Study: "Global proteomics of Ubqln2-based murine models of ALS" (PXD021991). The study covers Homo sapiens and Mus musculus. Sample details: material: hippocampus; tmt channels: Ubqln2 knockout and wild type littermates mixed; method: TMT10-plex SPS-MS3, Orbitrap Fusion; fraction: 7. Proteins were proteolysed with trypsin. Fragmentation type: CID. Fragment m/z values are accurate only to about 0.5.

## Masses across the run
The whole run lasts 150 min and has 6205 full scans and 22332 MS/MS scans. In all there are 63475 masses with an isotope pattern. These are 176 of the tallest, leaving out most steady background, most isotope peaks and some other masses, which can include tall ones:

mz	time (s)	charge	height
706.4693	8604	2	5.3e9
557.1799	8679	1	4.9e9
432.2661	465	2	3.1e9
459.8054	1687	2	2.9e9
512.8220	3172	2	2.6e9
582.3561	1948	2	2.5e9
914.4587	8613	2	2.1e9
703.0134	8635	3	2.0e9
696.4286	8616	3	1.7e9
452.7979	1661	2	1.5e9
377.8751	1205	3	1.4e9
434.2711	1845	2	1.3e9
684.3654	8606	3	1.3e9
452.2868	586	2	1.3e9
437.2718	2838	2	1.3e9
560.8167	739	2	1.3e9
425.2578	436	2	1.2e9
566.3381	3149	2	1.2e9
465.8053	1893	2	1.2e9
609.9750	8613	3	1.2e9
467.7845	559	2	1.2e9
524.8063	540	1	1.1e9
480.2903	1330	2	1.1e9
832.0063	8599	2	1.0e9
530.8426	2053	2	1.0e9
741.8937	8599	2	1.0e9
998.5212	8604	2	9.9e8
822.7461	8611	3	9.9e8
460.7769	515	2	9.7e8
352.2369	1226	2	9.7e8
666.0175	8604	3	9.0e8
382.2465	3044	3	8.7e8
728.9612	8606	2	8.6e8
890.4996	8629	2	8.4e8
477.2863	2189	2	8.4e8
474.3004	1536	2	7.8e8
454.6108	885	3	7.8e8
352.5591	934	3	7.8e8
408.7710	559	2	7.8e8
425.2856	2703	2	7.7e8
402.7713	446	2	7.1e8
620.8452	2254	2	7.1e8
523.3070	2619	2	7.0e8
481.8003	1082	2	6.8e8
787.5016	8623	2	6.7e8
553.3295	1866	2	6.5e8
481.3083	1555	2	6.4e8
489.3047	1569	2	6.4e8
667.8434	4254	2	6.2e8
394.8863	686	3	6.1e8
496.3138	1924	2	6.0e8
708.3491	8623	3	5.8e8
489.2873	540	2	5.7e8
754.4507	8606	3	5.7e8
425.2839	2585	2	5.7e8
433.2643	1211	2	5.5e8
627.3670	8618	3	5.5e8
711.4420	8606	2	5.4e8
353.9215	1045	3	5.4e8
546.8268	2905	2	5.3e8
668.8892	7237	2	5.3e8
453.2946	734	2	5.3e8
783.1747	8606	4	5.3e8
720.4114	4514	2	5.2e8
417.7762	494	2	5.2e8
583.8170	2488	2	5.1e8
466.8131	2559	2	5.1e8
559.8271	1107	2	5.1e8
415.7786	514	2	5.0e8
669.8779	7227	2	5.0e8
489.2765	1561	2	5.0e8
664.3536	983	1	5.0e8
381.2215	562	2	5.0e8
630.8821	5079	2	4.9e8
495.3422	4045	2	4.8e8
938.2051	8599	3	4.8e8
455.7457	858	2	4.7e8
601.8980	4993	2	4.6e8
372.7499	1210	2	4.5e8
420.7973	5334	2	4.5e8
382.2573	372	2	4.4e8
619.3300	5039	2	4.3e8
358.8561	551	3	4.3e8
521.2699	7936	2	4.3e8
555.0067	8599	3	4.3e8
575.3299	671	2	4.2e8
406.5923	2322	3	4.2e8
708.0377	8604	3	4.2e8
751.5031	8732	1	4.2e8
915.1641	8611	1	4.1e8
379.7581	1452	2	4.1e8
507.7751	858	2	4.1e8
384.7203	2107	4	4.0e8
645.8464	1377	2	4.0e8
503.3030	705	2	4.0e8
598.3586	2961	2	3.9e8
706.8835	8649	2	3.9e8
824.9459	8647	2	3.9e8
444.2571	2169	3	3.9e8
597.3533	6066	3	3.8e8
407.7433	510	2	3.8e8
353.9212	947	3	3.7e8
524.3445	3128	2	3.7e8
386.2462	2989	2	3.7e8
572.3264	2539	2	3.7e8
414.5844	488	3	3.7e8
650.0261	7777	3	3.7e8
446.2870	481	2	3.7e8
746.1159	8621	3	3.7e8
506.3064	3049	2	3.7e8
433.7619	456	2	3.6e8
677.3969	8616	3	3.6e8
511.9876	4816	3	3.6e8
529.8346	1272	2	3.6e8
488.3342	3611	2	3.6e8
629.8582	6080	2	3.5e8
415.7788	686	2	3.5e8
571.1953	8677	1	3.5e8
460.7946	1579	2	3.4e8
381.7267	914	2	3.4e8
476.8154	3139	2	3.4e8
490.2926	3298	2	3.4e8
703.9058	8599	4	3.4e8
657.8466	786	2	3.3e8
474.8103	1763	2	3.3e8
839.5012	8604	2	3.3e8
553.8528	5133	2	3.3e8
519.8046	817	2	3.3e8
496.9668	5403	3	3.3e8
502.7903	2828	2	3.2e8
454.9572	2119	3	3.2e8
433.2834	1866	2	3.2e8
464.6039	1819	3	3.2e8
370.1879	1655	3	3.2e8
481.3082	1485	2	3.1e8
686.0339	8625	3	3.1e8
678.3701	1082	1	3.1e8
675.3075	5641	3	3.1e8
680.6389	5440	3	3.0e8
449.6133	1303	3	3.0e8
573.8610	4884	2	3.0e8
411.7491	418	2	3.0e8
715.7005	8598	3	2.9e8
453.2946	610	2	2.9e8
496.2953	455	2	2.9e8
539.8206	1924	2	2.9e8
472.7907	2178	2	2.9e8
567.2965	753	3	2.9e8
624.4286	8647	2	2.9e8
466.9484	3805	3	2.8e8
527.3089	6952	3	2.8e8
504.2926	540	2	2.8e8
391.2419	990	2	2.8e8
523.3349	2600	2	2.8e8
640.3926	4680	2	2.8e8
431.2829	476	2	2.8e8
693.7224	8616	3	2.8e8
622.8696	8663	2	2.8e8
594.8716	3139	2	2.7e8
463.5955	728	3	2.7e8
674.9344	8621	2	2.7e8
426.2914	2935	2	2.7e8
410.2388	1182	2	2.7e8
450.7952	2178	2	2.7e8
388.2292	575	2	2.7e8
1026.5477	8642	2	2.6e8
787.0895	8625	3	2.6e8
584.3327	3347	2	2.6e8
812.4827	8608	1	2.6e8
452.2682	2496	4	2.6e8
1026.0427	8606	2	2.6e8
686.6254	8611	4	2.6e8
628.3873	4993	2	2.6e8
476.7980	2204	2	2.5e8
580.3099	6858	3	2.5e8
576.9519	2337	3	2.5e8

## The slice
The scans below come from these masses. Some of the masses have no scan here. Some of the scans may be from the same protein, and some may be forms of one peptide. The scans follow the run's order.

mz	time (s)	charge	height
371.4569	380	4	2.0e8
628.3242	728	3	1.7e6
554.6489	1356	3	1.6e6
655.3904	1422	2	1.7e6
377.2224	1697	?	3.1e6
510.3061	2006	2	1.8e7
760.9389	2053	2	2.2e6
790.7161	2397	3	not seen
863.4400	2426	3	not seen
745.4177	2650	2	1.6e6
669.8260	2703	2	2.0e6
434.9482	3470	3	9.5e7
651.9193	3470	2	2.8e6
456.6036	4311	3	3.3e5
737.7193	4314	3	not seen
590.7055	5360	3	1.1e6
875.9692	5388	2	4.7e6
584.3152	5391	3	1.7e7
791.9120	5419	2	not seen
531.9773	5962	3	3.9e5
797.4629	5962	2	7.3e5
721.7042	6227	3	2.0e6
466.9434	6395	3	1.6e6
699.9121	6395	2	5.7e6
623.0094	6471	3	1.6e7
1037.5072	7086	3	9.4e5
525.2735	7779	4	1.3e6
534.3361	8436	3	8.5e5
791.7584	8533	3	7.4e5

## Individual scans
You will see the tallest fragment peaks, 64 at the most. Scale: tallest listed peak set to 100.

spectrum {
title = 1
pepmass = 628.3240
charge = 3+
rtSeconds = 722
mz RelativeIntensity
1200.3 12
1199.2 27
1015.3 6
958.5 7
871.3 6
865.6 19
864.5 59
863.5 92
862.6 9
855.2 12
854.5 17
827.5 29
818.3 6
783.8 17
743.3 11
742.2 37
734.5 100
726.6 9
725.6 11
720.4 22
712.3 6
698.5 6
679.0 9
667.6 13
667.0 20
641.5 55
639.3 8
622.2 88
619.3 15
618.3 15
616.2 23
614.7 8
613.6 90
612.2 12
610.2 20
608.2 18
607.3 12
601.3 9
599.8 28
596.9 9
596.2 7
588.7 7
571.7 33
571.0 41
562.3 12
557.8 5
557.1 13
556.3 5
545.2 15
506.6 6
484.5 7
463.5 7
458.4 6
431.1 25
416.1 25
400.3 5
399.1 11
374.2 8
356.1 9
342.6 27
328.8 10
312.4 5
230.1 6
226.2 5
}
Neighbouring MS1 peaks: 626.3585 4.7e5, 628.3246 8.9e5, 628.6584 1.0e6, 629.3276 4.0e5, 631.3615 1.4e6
Fragment annotation:
  734.5 b_13²⁺
  641.5 y_6
  571.0 b_10²⁺
  742.2 y_7
  342.6 b_5²⁺
  431.1 b_3
  416.1 y_4
  783.8 y_16²⁺
  855.2 b_16²⁺
  562.3 b_10-H2O²⁺
  743.3 y_7+i
  399.1 y_4-NH3
  356.1 b_2-H2O
  374.2 b_2
  463.5 b_8²⁺
  958.5 y_9
  506.6 b_9²⁺
  871.3 y_8
  1015.3 y_10
Peptide call: [TMT6plex]-SGGPRPSGSETPQPSGR [99%]

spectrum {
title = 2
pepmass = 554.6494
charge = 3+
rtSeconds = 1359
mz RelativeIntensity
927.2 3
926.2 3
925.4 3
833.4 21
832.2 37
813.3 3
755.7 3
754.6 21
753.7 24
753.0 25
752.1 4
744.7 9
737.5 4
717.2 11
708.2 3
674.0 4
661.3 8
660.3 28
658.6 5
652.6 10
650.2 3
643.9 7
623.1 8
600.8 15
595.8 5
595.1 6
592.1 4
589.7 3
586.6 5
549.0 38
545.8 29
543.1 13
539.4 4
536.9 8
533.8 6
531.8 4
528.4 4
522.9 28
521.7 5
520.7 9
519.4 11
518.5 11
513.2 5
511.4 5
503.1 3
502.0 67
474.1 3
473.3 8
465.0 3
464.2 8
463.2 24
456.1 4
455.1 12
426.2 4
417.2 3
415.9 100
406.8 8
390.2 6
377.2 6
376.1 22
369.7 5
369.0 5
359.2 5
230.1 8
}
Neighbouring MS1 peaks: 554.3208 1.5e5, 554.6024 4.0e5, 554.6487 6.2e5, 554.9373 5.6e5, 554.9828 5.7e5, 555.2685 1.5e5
Fragment annotation:
  502.0 y_5²⁺
  549.0 precursor-H2O³⁺
  832.2 b_6
  660.3 b_4
  376.1 y_1
  717.2 b_5
  652.6 y_8²⁺
  661.3 b_4+i
  377.2 y_1+i
Peptide call: [TMT6plex]-EGEDGDK[TMT6plex]PK[TMT6plex] [98%]

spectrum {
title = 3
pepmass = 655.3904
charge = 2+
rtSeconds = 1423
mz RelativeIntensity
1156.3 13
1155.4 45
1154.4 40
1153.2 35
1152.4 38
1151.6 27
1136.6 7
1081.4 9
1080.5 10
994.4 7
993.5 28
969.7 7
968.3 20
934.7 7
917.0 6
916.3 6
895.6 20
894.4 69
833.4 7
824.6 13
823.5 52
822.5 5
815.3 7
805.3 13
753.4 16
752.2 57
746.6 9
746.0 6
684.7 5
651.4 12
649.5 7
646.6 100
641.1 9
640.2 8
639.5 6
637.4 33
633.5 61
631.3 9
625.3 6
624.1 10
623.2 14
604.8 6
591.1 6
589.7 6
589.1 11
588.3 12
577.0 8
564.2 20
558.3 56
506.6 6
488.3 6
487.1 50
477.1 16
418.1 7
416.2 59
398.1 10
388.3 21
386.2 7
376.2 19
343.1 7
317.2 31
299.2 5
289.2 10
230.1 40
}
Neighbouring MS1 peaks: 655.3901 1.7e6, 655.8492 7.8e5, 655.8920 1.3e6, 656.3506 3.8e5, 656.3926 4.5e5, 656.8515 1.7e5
Fragment annotation:
  646.6 precursor-H2O²⁺
  894.4 y_7
  416.2 b_2
  752.2 y_5
  558.3 b_4
  823.5 y_6
  487.1 b_3
  317.2 b_1
  993.5 y_8
  388.3 a_2
  564.2 y_3
  376.2 y_1
  477.1 y_2
  753.4 y_5+i
  805.3 y_6-H2O or a_7
  824.6 y_6+i
  651.4 y_4
  398.1 b_2-H2O
  289.2 a_1
  631.3 a_5
  833.4 b_7
  994.4 y_8+i
  934.7 b_8
  815.3 b_7-H2O
  488.3 b_3+i
  916.3 b_8-H2O
Peptide call: [TMT6plex]-SVAATSSTK[TMT6plex] [99%]

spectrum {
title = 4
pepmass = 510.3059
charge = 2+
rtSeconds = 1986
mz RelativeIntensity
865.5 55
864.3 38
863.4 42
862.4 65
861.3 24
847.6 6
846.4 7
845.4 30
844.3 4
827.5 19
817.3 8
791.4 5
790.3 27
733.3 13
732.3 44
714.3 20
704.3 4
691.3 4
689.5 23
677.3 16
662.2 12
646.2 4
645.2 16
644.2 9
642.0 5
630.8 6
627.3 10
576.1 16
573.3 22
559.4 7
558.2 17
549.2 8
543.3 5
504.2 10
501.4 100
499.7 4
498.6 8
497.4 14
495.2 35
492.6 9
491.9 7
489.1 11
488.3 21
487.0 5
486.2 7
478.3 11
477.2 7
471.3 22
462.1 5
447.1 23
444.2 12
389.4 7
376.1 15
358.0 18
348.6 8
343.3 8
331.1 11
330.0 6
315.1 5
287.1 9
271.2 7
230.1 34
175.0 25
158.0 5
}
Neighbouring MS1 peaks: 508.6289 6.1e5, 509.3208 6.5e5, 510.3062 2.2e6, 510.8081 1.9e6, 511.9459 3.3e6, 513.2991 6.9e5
Fragment annotation:
  501.4 precursor-H2O²⁺
  732.3 b_6
  845.4 b_7
  175.0 y_1
  471.3 b_3
  714.3 b_6-H2O
  358.0 b_2 or y_3-NH3
  558.2 b_4
  645.2 b_5
  733.3 y_7
  662.2 y_6
  627.3 b_5-H2O
  287.1 b_1
  549.2 y_5
  846.4 b_7+i
  330.0 a_2
  158.0 y_1-NH3
  462.1 y_4
  704.3 a_6
  646.2 b_5+i
Peptide call: [TMT6plex]-GALSSSLR [99%]

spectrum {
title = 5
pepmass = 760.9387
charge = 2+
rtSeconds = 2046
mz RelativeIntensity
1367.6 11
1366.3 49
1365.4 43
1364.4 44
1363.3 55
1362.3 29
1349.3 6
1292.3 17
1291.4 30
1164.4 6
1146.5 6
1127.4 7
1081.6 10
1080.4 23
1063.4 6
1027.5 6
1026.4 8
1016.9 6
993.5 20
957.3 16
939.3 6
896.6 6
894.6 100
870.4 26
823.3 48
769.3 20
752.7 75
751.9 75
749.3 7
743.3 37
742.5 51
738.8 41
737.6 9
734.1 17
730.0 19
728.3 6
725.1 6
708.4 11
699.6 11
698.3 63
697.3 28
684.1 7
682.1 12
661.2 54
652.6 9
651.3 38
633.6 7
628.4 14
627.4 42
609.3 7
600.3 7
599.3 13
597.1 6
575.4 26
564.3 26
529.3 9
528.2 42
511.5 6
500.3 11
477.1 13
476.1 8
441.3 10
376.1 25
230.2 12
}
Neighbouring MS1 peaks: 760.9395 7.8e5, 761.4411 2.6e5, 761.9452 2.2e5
Relative to scan 3, this peptide measures about 211.10 Da heavier. The peaks in common include that scan's y_1, y_2, y_3, y_4, y_6 and y_8. Moved by the same mass: that scan's b_1 to 528.2 (b_3 here), b_2 to 627.4 (b_4 here), b_3 to 698.3 (b_5 here), b_4 to 769.3 (b_6 here).
Fragment annotation:
  751.9 precursor-H2O²⁺
  698.3 b_5
  823.3 y_6
  627.4 b_4
  528.2 b_3
  651.3 y_4
  564.3 y_3
  870.4 b_7
  376.1 y_1
  1080.4 y_9
  993.5 y_8
  769.3 b_6
  957.3 b_8
  628.4 b_4+i
  477.1 y_2
  599.3 a_4
  500.3 a_3
  1081.6 y_9+i
  441.3 b_2
  529.3 b_3+i
  1026.4 b_9-H2O
  609.3 b_4-H2O
  1127.4 b_10-H2O
  939.3 b_8-H2O
  1063.4 y_9-NH3
Peptide call: [TMT6plex]-PNSVAATSSTK[TMT6plex] [99%]

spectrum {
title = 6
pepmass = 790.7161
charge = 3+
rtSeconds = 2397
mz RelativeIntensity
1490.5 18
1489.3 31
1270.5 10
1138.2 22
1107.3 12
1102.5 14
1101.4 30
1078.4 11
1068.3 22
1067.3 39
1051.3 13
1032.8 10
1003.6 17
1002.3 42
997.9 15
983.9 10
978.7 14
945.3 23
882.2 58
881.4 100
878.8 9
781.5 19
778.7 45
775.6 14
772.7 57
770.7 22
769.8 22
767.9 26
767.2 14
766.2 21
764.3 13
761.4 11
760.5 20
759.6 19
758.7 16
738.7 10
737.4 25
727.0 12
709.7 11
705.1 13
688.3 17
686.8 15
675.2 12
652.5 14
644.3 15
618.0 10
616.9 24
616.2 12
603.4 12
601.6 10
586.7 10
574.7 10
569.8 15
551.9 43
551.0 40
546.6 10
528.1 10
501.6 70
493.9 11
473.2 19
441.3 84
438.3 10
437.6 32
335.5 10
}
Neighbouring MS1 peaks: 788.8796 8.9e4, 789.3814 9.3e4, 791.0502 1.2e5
Fragment annotation:
  881.4 y_9
  441.3 y_9²⁺
  501.6 b_9²⁺
  882.2 y_9+i
  1002.3 b_9
  1067.3 y_11
  437.6 b_7²⁺
  1101.4 b_10
  616.9 b_11²⁺
  945.3 b_8
  1068.3 y_11+i
  1138.2 y_12
  766.2 y_8-H2O
  688.3 b_5
  569.8 y_12²⁺
  997.9 b_19²⁺
  652.5 b_12²⁺
  1102.5 b_10+i
Peptide call: [TMT6plex]-GSQSVEGAGVMAGEPPSHSSGGR [90%]

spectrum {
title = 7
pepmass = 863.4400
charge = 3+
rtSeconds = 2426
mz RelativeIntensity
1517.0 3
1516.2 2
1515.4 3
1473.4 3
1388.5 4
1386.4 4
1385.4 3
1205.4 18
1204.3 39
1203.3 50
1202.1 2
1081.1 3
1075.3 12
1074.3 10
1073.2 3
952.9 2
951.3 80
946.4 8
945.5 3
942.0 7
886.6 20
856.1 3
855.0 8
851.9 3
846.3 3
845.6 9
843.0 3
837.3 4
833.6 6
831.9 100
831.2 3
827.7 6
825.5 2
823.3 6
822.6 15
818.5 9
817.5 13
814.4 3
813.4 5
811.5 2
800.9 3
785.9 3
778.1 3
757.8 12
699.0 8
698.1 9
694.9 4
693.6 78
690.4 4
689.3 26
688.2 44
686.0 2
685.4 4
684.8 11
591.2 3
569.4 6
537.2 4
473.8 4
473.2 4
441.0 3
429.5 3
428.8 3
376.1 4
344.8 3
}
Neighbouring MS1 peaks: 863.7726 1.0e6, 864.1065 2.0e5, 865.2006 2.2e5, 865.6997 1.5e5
Fragment annotation:
  951.3 b_14²⁺
  693.6 y_10²⁺
  1203.3 b_8
  688.2 y_4
  1204.3 b_8+i
  886.6 y_13²⁺ or b_13²⁺
  822.6 y_12²⁺ or b_12²⁺
  817.5 y_5 or b_5
  757.8 y_11²⁺
  684.8 y_10-NH3²⁺ or y_10-H2O²⁺
  1074.3 b_7
  376.1 y_1
  537.2 y_7²⁺
  1515.4 b_11
  591.2 y_3
Peptide call: [TMT6plex]-AQPYQQEEPSQQQEPSQK[TMT6plex] [99%]

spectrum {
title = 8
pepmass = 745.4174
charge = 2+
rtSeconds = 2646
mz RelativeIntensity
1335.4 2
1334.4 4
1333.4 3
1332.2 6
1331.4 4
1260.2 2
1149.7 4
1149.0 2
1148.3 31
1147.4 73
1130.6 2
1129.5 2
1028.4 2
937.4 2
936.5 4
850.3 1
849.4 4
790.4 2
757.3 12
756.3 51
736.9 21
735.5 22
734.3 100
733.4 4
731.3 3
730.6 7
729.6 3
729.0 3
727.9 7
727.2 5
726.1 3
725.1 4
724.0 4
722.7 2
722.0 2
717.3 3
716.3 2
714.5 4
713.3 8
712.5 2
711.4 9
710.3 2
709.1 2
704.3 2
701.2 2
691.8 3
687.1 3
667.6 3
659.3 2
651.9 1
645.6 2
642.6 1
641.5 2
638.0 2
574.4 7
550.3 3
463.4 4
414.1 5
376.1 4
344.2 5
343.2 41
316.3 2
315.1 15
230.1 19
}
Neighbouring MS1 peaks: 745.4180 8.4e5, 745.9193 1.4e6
Fragment annotation:
  734.3 y_5
  1147.4 y_9
  756.3 b_5
  343.2 b_1
  1148.3 y_9+i
  735.5 y_5+i
  315.1 a_1
  757.3 b_5+i
  574.4 y_9²⁺
  936.5 y_7
  463.4 y_2
  849.4 y_6
  376.1 y_1
  717.3 y_5-NH3
  550.3 y_3
  716.3 y_5-H2O
  1129.5 y_9-H2O
  937.4 y_7+i
  850.3 y_6+i
Peptide call: [TMT6plex]-IPNSDPSSSK[TMT6plex] [99%]

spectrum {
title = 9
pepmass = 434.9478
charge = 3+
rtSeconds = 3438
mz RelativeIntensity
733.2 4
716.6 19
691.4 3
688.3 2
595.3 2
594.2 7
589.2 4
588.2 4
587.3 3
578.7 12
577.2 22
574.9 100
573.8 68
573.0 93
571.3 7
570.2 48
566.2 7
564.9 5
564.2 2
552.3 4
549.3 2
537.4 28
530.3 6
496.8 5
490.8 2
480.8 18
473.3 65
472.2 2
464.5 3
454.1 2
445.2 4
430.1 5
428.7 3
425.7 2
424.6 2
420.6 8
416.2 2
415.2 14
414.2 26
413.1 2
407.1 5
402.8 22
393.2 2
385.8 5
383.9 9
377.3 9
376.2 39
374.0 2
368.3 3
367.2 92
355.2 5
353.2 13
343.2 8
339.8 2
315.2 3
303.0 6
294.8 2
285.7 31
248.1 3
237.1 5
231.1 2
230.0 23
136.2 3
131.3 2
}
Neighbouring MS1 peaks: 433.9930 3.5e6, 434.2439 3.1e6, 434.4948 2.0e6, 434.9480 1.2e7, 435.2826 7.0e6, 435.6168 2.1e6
Fragment annotation:
  367.2 b_4²⁺
  473.3 y_2
  570.2 y_3
  376.2 y_1
  285.7 y_3²⁺
  414.2 b_2
  577.2 b_3
  480.8 y_6²⁺
  377.3 y_1+i
  343.2 b_1
  571.3 y_3+i
  445.2 y_5²⁺
  315.2 a_1
  549.3 a_3
Peptide call: [TMT6plex]-LAYRPPK[TMT6plex] [99%]

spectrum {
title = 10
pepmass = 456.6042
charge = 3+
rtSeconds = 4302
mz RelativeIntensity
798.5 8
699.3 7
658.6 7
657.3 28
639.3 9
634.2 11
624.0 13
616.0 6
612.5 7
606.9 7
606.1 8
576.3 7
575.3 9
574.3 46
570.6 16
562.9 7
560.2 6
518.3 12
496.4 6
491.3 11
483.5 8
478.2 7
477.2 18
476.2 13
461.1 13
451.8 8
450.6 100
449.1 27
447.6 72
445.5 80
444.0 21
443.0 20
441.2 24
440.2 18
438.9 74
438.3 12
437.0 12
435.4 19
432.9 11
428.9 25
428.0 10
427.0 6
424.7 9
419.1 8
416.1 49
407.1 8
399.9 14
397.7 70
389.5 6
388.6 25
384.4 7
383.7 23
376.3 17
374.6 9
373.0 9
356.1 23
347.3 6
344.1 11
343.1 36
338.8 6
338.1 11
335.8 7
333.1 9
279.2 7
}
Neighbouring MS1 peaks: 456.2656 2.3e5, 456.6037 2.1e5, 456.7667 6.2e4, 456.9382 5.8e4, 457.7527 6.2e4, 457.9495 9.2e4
Fragment annotation:
  450.6 precursor-H2O³⁺
  397.7 b_5²⁺
  574.3 y_5
  657.3 b_4
  356.1 y_6²⁺
  399.9 y_7²⁺
  461.1 y_4
  518.3 b_7²⁺
  333.1 y_3
  639.3 b_4-H2O
  575.3 y_5+i
  798.5 y_7
Peptide call: [TMT6plex]-NLLSHLQTGR [95%]

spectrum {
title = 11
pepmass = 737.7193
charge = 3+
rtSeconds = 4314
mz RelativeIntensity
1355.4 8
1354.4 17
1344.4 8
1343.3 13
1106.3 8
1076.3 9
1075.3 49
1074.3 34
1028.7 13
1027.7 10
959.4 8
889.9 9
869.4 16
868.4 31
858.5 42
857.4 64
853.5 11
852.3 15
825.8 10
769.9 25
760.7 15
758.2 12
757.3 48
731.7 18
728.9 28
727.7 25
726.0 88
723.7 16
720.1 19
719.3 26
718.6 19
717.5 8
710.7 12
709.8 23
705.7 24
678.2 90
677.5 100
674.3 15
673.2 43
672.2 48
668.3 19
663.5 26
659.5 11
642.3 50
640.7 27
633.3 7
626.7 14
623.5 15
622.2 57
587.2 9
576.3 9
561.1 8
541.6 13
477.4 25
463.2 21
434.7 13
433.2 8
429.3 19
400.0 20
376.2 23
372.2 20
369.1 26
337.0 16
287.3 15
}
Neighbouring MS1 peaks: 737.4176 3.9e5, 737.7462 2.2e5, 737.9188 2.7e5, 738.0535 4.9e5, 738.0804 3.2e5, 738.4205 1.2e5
Fragment annotation:
  677.5 b_11²⁺
  757.3 y_7
  672.2 y_13²⁺
  868.4 b_6
  727.7 b_12²⁺
  376.2 y_3
  668.3 b_11-H2O²⁺
  869.4 b_6+i
  626.7 b_10²⁺
  434.7 b_6²⁺
  758.2 y_7+i
  825.8 b_14²⁺
  576.3 b_9²⁺
  889.9 b_15²⁺
  959.4 y_9
  561.1 y_5
  433.2 y_4
Peptide call: [TMT6plex]-SHVLAMPGETTTPVQGSNR [99%]

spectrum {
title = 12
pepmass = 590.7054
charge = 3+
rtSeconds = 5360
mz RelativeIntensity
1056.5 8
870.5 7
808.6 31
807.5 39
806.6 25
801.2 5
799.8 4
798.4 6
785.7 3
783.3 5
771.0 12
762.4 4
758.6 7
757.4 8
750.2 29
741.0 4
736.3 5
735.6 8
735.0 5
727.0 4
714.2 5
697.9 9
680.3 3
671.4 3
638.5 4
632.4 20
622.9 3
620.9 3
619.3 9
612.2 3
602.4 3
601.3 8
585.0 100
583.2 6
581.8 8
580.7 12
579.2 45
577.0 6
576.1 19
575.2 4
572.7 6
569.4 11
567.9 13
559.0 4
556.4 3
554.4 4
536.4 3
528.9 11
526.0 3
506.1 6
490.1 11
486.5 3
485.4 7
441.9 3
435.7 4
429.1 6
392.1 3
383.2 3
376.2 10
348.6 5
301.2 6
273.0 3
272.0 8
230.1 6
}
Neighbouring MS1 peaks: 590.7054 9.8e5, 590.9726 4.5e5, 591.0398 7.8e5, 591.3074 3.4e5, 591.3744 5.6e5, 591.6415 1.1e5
Fragment annotation:
  750.2 b_10²⁺
  528.9 y_7²⁺
  601.3 b_4
  272.0 y_2
  1056.5 y_7
  757.4 y_4
  485.4 y_6²⁺
  870.5 y_5
  301.2 b_1
  798.4 b_11²⁺
  583.2 b_4-H2O
  783.3 b_6-H2O
  435.7 y_5²⁺
  671.4 y_10²⁺
  602.4 b_4+i
Peptide call: [TMT6plex]-AQATISVLQK[TMT6plex]PR [99%]

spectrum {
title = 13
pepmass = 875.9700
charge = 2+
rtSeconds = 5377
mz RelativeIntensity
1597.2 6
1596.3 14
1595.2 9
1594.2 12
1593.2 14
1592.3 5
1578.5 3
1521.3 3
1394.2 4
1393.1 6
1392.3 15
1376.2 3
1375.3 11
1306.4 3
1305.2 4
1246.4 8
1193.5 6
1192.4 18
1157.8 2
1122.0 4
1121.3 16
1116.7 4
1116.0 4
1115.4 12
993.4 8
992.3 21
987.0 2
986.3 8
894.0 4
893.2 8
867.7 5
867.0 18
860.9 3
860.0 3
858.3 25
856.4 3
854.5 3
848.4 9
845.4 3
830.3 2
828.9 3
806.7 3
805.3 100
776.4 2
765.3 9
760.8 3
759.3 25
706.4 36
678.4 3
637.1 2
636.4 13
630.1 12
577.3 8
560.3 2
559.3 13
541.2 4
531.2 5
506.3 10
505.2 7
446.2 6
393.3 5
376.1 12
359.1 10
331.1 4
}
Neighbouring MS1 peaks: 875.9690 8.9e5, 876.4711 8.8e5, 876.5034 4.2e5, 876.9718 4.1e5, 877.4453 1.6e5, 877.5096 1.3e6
Fragment annotation:
  759.3 b_5
  858.3 b_6
  992.3 y_6
  1192.4 y_8
  867.0 precursor-H2O²⁺
  1121.3 y_7
  1392.3 y_10
  636.4 y_3
  559.3 b_3
  1115.4 b_8
  376.1 y_1
  630.1 b_4
  1375.3 b_10
  359.1 b_1
  765.3 y_4
  986.3 b_7
  893.2 y_5
  1246.4 b_9
  993.4 y_6+i
  505.2 y_2
  1393.1 y_10+i
  1193.5 y_8+i
  446.2 b_2
  531.2 a_3
  331.1 a_1
  541.2 b_3-H2O
  894.0 y_5+i
  1376.2 b_10+i
  830.3 a_6
  560.3 b_3+i
Peptide call: [TMT6plex]-ESIAEVQEMEK[TMT6plex] [99%]

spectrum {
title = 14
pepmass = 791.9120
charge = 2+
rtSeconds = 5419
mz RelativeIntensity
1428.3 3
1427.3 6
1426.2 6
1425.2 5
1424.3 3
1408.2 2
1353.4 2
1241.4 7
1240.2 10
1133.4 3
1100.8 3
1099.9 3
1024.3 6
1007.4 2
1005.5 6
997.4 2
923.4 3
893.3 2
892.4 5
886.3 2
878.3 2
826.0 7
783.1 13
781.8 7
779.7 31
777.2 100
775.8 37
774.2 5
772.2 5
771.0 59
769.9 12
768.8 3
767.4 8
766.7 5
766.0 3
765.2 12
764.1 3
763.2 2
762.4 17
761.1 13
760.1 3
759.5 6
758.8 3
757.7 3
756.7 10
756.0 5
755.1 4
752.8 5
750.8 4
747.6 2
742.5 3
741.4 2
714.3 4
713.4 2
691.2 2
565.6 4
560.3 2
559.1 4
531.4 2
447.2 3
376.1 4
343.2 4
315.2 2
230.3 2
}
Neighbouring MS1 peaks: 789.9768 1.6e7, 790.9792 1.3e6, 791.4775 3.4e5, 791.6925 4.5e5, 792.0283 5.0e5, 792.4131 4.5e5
Fragment annotation:
  761.1 b_5
  1240.2 y_11
  1241.4 y_11+i
  1005.5 b_7
  1024.3 y_9
  892.4 b_6
  559.1 b_3
  343.2 b_1
  923.4 y_8
  1133.4 b_8
  1007.4 y_9-NH3
  315.2 a_1
  691.2 y_6
  893.3 b_6+i
Peptide call: [TMT6plex]-ISETTMLQSGMR [90%]

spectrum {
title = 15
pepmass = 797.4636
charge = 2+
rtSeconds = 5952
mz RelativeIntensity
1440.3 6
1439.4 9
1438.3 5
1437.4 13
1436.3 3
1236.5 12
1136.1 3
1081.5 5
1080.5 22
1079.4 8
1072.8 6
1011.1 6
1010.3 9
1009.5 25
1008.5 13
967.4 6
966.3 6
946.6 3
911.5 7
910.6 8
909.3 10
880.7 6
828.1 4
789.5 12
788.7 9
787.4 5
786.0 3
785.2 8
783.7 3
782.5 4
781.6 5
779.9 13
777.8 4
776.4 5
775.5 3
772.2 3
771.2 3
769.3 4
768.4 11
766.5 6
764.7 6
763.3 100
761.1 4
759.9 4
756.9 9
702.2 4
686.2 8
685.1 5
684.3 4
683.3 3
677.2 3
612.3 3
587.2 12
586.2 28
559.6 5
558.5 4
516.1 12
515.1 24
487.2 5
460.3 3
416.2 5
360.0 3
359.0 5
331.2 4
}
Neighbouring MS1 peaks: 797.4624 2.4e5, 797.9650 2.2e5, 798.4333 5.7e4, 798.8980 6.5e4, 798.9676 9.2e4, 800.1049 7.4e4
Fragment annotation:
  586.2 b_4
  515.1 b_3
  1008.5 y_10
  587.2 b_4+i
  768.4 a_6
  909.3 b_7
  1079.4 y_11
  966.3 b_8
  487.2 a_3
  685.1 y_7
  416.2 b_2
  359.0 b_1
  331.2 a_1
  460.3 y_4
  683.3 b_5
Peptide call: [TMT6plex]-EGVAPLLGPASPTR [99%]

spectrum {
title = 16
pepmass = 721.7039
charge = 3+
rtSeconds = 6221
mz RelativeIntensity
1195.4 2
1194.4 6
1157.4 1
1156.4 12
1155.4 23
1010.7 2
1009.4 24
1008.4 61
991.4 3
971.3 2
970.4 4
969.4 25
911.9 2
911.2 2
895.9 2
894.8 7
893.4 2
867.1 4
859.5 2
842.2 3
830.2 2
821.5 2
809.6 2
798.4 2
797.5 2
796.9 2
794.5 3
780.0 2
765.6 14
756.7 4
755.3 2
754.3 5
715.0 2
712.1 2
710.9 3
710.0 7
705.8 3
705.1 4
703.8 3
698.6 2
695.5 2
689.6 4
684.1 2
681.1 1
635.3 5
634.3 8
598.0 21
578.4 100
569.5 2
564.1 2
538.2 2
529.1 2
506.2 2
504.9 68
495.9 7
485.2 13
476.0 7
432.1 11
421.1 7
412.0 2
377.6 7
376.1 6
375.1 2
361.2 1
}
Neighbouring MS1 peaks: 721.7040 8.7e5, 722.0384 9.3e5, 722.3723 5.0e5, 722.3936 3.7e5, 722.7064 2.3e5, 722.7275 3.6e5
Fragment annotation:
  578.4 b_8²⁺
  504.9 y_6²⁺
  1008.4 y_6
  969.4 b_7
  1009.4 y_6+i
  1155.4 b_8
  598.0 y_7²⁺
  765.6 b_11²⁺
  485.2 b_7²⁺
  1156.4 b_8+i
  432.1 b_2
  634.3 y_3
  376.1 y_1
  1194.4 y_7
  754.3 b_5
  970.4 b_7+i
  991.4 y_6-NH3
  1195.4 y_7+i
  755.3 b_5+i
  911.2 y_5
Peptide call: [TMT6plex]-MAPPQSQWPNYEEK[TMT6plex] [99%]

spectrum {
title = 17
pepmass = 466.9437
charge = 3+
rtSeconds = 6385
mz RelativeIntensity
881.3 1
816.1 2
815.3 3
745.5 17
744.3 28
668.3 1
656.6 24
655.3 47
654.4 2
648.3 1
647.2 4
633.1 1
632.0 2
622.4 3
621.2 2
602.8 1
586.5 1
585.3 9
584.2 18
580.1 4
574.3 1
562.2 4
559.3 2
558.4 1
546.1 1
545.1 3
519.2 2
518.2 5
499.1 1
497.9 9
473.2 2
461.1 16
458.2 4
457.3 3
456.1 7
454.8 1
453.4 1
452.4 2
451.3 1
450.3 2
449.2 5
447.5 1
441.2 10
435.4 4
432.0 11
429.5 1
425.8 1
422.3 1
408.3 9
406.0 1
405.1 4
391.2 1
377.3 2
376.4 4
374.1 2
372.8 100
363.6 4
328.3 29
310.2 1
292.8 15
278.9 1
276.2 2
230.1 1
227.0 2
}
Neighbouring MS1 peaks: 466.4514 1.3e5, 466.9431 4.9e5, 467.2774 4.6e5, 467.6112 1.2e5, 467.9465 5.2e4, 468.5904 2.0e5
Fragment annotation:
  372.8 y_6²⁺
  655.3 b_4
  328.3 b_4²⁺
  744.3 y_6
  584.2 b_3
  461.1 precursor-H2O³⁺
  292.8 b_3²⁺
  441.2 b_6²⁺
  408.3 y_7²⁺
  585.3 b_3+i
  497.9 b_7²⁺
  456.1 b_2
  518.2 y_4
  405.1 y_3
  562.2 b_8²⁺
  647.2 y_5
  363.6 y_6-H2O²⁺
  815.3 y_7
  648.3 y_5+i
  406.0 y_3+i
Peptide call: [TMT6plex]-LLQAPELETR [99%]

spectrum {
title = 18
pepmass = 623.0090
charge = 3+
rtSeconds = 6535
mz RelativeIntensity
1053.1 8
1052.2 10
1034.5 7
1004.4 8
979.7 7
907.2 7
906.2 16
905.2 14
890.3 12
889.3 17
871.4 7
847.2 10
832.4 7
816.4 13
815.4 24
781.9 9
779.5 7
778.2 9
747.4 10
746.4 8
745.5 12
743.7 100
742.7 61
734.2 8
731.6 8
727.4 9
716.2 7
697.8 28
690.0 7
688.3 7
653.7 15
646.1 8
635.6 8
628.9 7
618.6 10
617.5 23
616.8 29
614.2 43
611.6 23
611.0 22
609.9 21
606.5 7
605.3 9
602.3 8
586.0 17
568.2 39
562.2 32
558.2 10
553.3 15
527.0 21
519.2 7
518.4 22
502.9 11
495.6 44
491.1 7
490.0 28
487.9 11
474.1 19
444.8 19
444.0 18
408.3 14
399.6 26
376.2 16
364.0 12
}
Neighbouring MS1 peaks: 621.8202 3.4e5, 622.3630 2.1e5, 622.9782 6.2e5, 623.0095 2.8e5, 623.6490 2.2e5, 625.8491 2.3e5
Fragment annotation:
  562.2 y_11²⁺
  815.4 b_6
  518.4 b_8²⁺
  527.0 y_10²⁺
  474.1 y_4
  889.3 y_9
  816.4 b_6+i
  745.5 y_7
  890.3 y_9+i
  1052.2 y_10
  847.2 b_15²⁺
  727.4 b_5-NH3 or y_7-H2O
  688.3 b_12-H2O²⁺
  871.4 y_9-H2O
  832.4 y_8
Peptide call: [TMT6plex]-VTVNTAYGSN[Deamidated]GVSVLR [55%]

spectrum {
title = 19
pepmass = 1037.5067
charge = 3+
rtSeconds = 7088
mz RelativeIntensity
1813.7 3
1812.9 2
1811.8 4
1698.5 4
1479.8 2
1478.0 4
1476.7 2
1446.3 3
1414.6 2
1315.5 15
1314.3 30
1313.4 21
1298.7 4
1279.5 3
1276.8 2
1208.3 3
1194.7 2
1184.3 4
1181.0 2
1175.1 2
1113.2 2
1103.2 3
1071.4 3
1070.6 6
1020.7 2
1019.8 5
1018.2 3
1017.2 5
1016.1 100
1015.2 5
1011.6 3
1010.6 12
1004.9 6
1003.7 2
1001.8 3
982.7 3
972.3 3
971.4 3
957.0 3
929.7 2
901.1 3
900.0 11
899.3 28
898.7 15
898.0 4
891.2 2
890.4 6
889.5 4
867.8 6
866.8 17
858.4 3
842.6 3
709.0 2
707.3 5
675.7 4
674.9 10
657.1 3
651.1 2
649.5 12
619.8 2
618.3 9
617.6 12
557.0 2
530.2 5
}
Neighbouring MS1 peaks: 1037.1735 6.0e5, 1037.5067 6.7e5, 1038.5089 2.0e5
Fragment annotation:
  899.3 y_22³⁺
  1313.4 b_10
  898.7 y_14²⁺
  649.5 y_9²⁺
  1070.6 b_8
  530.2 y_3
  1019.8 y_16²⁺
  1811.8 b_15
  971.4 b_7
  1279.5 y_9-H2O
  1071.4 b_8+i
  1812.9 b_15+i
Peptide call: [TMT6plex]-ALAEEVEVQDGPNDDGEM[Oxidation]FMRPGK[TMT6plex] with an M+2 precursor [30%] / [TMT6plex]-ALAEEVEVQDGPNDDGEMFM[Oxidation]RPGK[TMT6plex] with an M+2 precursor [30%]

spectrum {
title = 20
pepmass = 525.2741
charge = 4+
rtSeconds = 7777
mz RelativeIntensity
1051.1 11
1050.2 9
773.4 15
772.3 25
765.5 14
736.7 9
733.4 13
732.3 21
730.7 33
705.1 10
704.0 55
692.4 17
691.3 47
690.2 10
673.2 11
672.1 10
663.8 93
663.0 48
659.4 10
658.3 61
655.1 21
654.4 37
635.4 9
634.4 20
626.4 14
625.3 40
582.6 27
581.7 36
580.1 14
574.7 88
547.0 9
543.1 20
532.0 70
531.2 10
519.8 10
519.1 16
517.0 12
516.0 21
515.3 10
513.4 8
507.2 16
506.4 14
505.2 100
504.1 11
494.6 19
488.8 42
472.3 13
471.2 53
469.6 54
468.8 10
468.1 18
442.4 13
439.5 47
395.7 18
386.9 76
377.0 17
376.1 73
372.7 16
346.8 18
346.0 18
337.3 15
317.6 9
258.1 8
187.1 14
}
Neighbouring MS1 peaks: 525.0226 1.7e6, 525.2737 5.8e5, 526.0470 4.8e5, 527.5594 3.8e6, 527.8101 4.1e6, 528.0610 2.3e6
Fragment annotation:
  505.2 y_2
  663.8 y_9²⁺
  574.7 b_9²⁺
  376.1 y_1
  704.0 b_11²⁺
  471.2 b_3
  691.3 y_4
  625.3 b_5
  654.4 b_10²⁺
  581.7 y_8²⁺
  772.3 b_6 or y_5-H2O
  732.3 b_12²⁺
  634.4 y_3
  468.1 b_7²⁺
  395.7 y_5²⁺
  692.4 y_4+i
  377.0 y_1+i
  765.5 y_11²⁺
  626.4 b_5+i
  506.4 y_2+i
  472.3 b_3+i
  635.4 y_3+i
  736.7 y_10²⁺
  317.6 y_3²⁺
Peptide call: [TMT6plex]-AGLPGFYDPC[Carbamidomethyl]VGEEK[TMT6plex] with an M+1 precursor [99%]

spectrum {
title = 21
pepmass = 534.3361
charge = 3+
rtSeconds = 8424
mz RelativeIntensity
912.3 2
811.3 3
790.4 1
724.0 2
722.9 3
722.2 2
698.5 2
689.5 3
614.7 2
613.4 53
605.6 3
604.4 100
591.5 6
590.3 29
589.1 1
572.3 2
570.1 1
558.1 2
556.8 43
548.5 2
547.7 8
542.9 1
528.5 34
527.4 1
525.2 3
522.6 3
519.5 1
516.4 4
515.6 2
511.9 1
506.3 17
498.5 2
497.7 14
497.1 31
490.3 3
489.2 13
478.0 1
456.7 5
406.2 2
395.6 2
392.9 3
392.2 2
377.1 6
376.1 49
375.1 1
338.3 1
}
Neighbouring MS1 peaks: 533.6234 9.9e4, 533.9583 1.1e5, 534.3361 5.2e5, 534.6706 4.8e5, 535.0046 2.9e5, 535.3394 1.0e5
Fragment annotation:
  604.4 b_9-H2O²⁺
  613.4 b_9²⁺
  376.1 y_1
  556.8 b_8²⁺
  528.5 precursor-H2O³⁺
  497.1 b_7-H2O²⁺
  590.3 y_3
  506.3 b_7²⁺
  489.2 y_2
  547.7 b_8-H2O²⁺
  377.1 y_1+i
  591.5 y_3+i
  456.7 b_6²⁺
  490.3 y_2+i
  689.5 y_4
  811.3 b_5
  698.5 b_4
Peptide call: [TMT6plex]-EPEIITVTLK[TMT6plex] [98%]

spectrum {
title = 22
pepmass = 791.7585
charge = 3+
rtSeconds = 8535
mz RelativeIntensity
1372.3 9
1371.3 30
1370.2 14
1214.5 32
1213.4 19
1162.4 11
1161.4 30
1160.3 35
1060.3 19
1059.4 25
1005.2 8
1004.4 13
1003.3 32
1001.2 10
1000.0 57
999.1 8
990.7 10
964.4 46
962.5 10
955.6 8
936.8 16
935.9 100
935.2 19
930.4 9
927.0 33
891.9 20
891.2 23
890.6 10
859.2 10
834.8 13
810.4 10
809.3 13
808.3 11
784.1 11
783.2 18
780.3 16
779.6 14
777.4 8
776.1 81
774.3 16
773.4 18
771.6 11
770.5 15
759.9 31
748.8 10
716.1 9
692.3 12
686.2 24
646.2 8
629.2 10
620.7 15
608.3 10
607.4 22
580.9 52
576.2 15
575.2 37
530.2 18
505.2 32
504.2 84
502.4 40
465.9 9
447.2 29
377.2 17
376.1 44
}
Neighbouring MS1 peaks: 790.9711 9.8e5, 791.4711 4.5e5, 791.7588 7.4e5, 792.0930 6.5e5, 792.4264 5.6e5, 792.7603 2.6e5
Fragment annotation:
  935.9 b_16²⁺
  504.2 y_3
  580.9 b_9²⁺
  964.4 b_17²⁺
  376.1 y_1
  502.4 y_8²⁺
  575.2 y_4
  1160.3 b_9
  505.2 y_3+i
  1003.3 y_8
  1161.4 b_9+i
  447.2 y_2
  1059.4 b_8
  607.4 y_10²⁺
  1060.3 b_8+i
  1213.4 y_10
  576.2 y_4+i
  1004.4 y_8+i
  834.8 b_14²⁺
  859.2 b_6
  629.2 b_10²⁺
  930.4 b_7
Peptide call: [TMT6plex]-SGPC[Carbamidomethyl]EVAETPLPLSMAGAK[TMT6plex] [99%]

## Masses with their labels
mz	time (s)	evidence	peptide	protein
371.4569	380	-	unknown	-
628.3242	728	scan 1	[TMT6plex]-SGGPRPSGSETPQPSGR	Itpkb
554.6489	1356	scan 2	[TMT6plex]-EGEDGDK[TMT6plex]PK[TMT6plex]	Nop14
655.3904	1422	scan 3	[TMT6plex]-SVAATSSTK[TMT6plex]	Tanc1
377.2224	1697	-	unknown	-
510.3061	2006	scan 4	[TMT6plex]-GALSSSLR	Iqsec2
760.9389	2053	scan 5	[TMT6plex]-PNSVAATSSTK[TMT6plex]	Tanc1
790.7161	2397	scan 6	[TMT6plex]-GSQSVEGAGVMAGEPPSHSSGGR	Washc2
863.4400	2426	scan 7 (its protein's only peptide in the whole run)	[TMT6plex]-AQPYQQEEPSQQQEPSQK[TMT6plex]	Zscan18 (rests on one peptide)
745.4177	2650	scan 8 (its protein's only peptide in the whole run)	[TMT6plex]-IPNSDPSSSK[TMT6plex]	Fdft1 (rests on one peptide)
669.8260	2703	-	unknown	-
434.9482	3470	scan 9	[TMT6plex]-LAYRPPK[TMT6plex]	Cyc1
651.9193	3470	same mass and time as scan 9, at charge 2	[TMT6plex]-LAYRPPK[TMT6plex]	Cyc1
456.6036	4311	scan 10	[TMT6plex]-NLLSHLQTGR	Mdn1
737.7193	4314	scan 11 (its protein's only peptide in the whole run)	[TMT6plex]-SHVLAMPGETTTPVQGSNR	Zc3hav1 (rests on one peptide)
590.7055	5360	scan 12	[TMT6plex]-AQATISVLQK[TMT6plex]PR	Nptn
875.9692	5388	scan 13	[TMT6plex]-ESIAEVQEMEK[TMT6plex]	Iqsec2 (or a close relative)
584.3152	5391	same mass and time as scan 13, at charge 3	[TMT6plex]-ESIAEVQEMEK[TMT6plex]	Iqsec2 (or a close relative)
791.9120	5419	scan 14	[TMT6plex]-ISETTMLQSGMR	Afdn
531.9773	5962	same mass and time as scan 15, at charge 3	[TMT6plex]-EGVAPLLGPASPTR	Itpkb
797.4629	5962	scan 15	[TMT6plex]-EGVAPLLGPASPTR	Itpkb
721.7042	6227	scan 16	[TMT6plex]-MAPPQSQWPNYEEK[TMT6plex]	Afdn
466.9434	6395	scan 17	[TMT6plex]-LLQAPELETR	Sarm1
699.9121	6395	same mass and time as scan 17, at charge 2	[TMT6plex]-LLQAPELETR	Sarm1
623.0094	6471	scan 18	[TMT6plex]-VTVNTAYGSN[Deamidated]GVSVLR (uncertain)	Nptn, if the peptide is right
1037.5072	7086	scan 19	[TMT6plex]-ALAEEVEVQDGPNDDGEM[Oxidation]FMRPGK[TMT6plex] with an M+2 precursor (only a guess)	Cyc1, if the peptide is right
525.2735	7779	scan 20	[TMT6plex]-AGLPGFYDPC[Carbamidomethyl]VGEEK[TMT6plex] with an M+1 precursor	Dnajc11
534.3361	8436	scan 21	[TMT6plex]-EPEIITVTLK[TMT6plex]	Afdn
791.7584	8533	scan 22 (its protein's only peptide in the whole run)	[TMT6plex]-SGPC[Carbamidomethyl]EVAETPLPLSMAGAK[TMT6plex]	Rsf1 (rests on one peptide)

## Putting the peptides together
- Scans 1 and 15: 2 peptides of Kinase (Itpkb, B2RXC2). These scans cover residues 22-38 and 237-250 of its 942 residues.
- Scans 3 and 5: 2 peptides of Protein TANC1 (Tanc1, Q0VGY8). These scans cover residues 308-318 of its 1856 residues.
- Scans 4 and 13: 2 peptides of IQ motif and SEC7 domain-containing protein 2 (Iqsec2, Q5DU25). These scans cover residues 1068-1078 and 1128-1135 of its 1478 residues. 1 of the peptides could also come from a close relative.
- Scans 14, 16 and 21: 3 peptides of Afadin (Afdn, Q9QZQ1). These scans cover residues 477-488, 1004-1013 and 1242-1255 of its 1820 residues.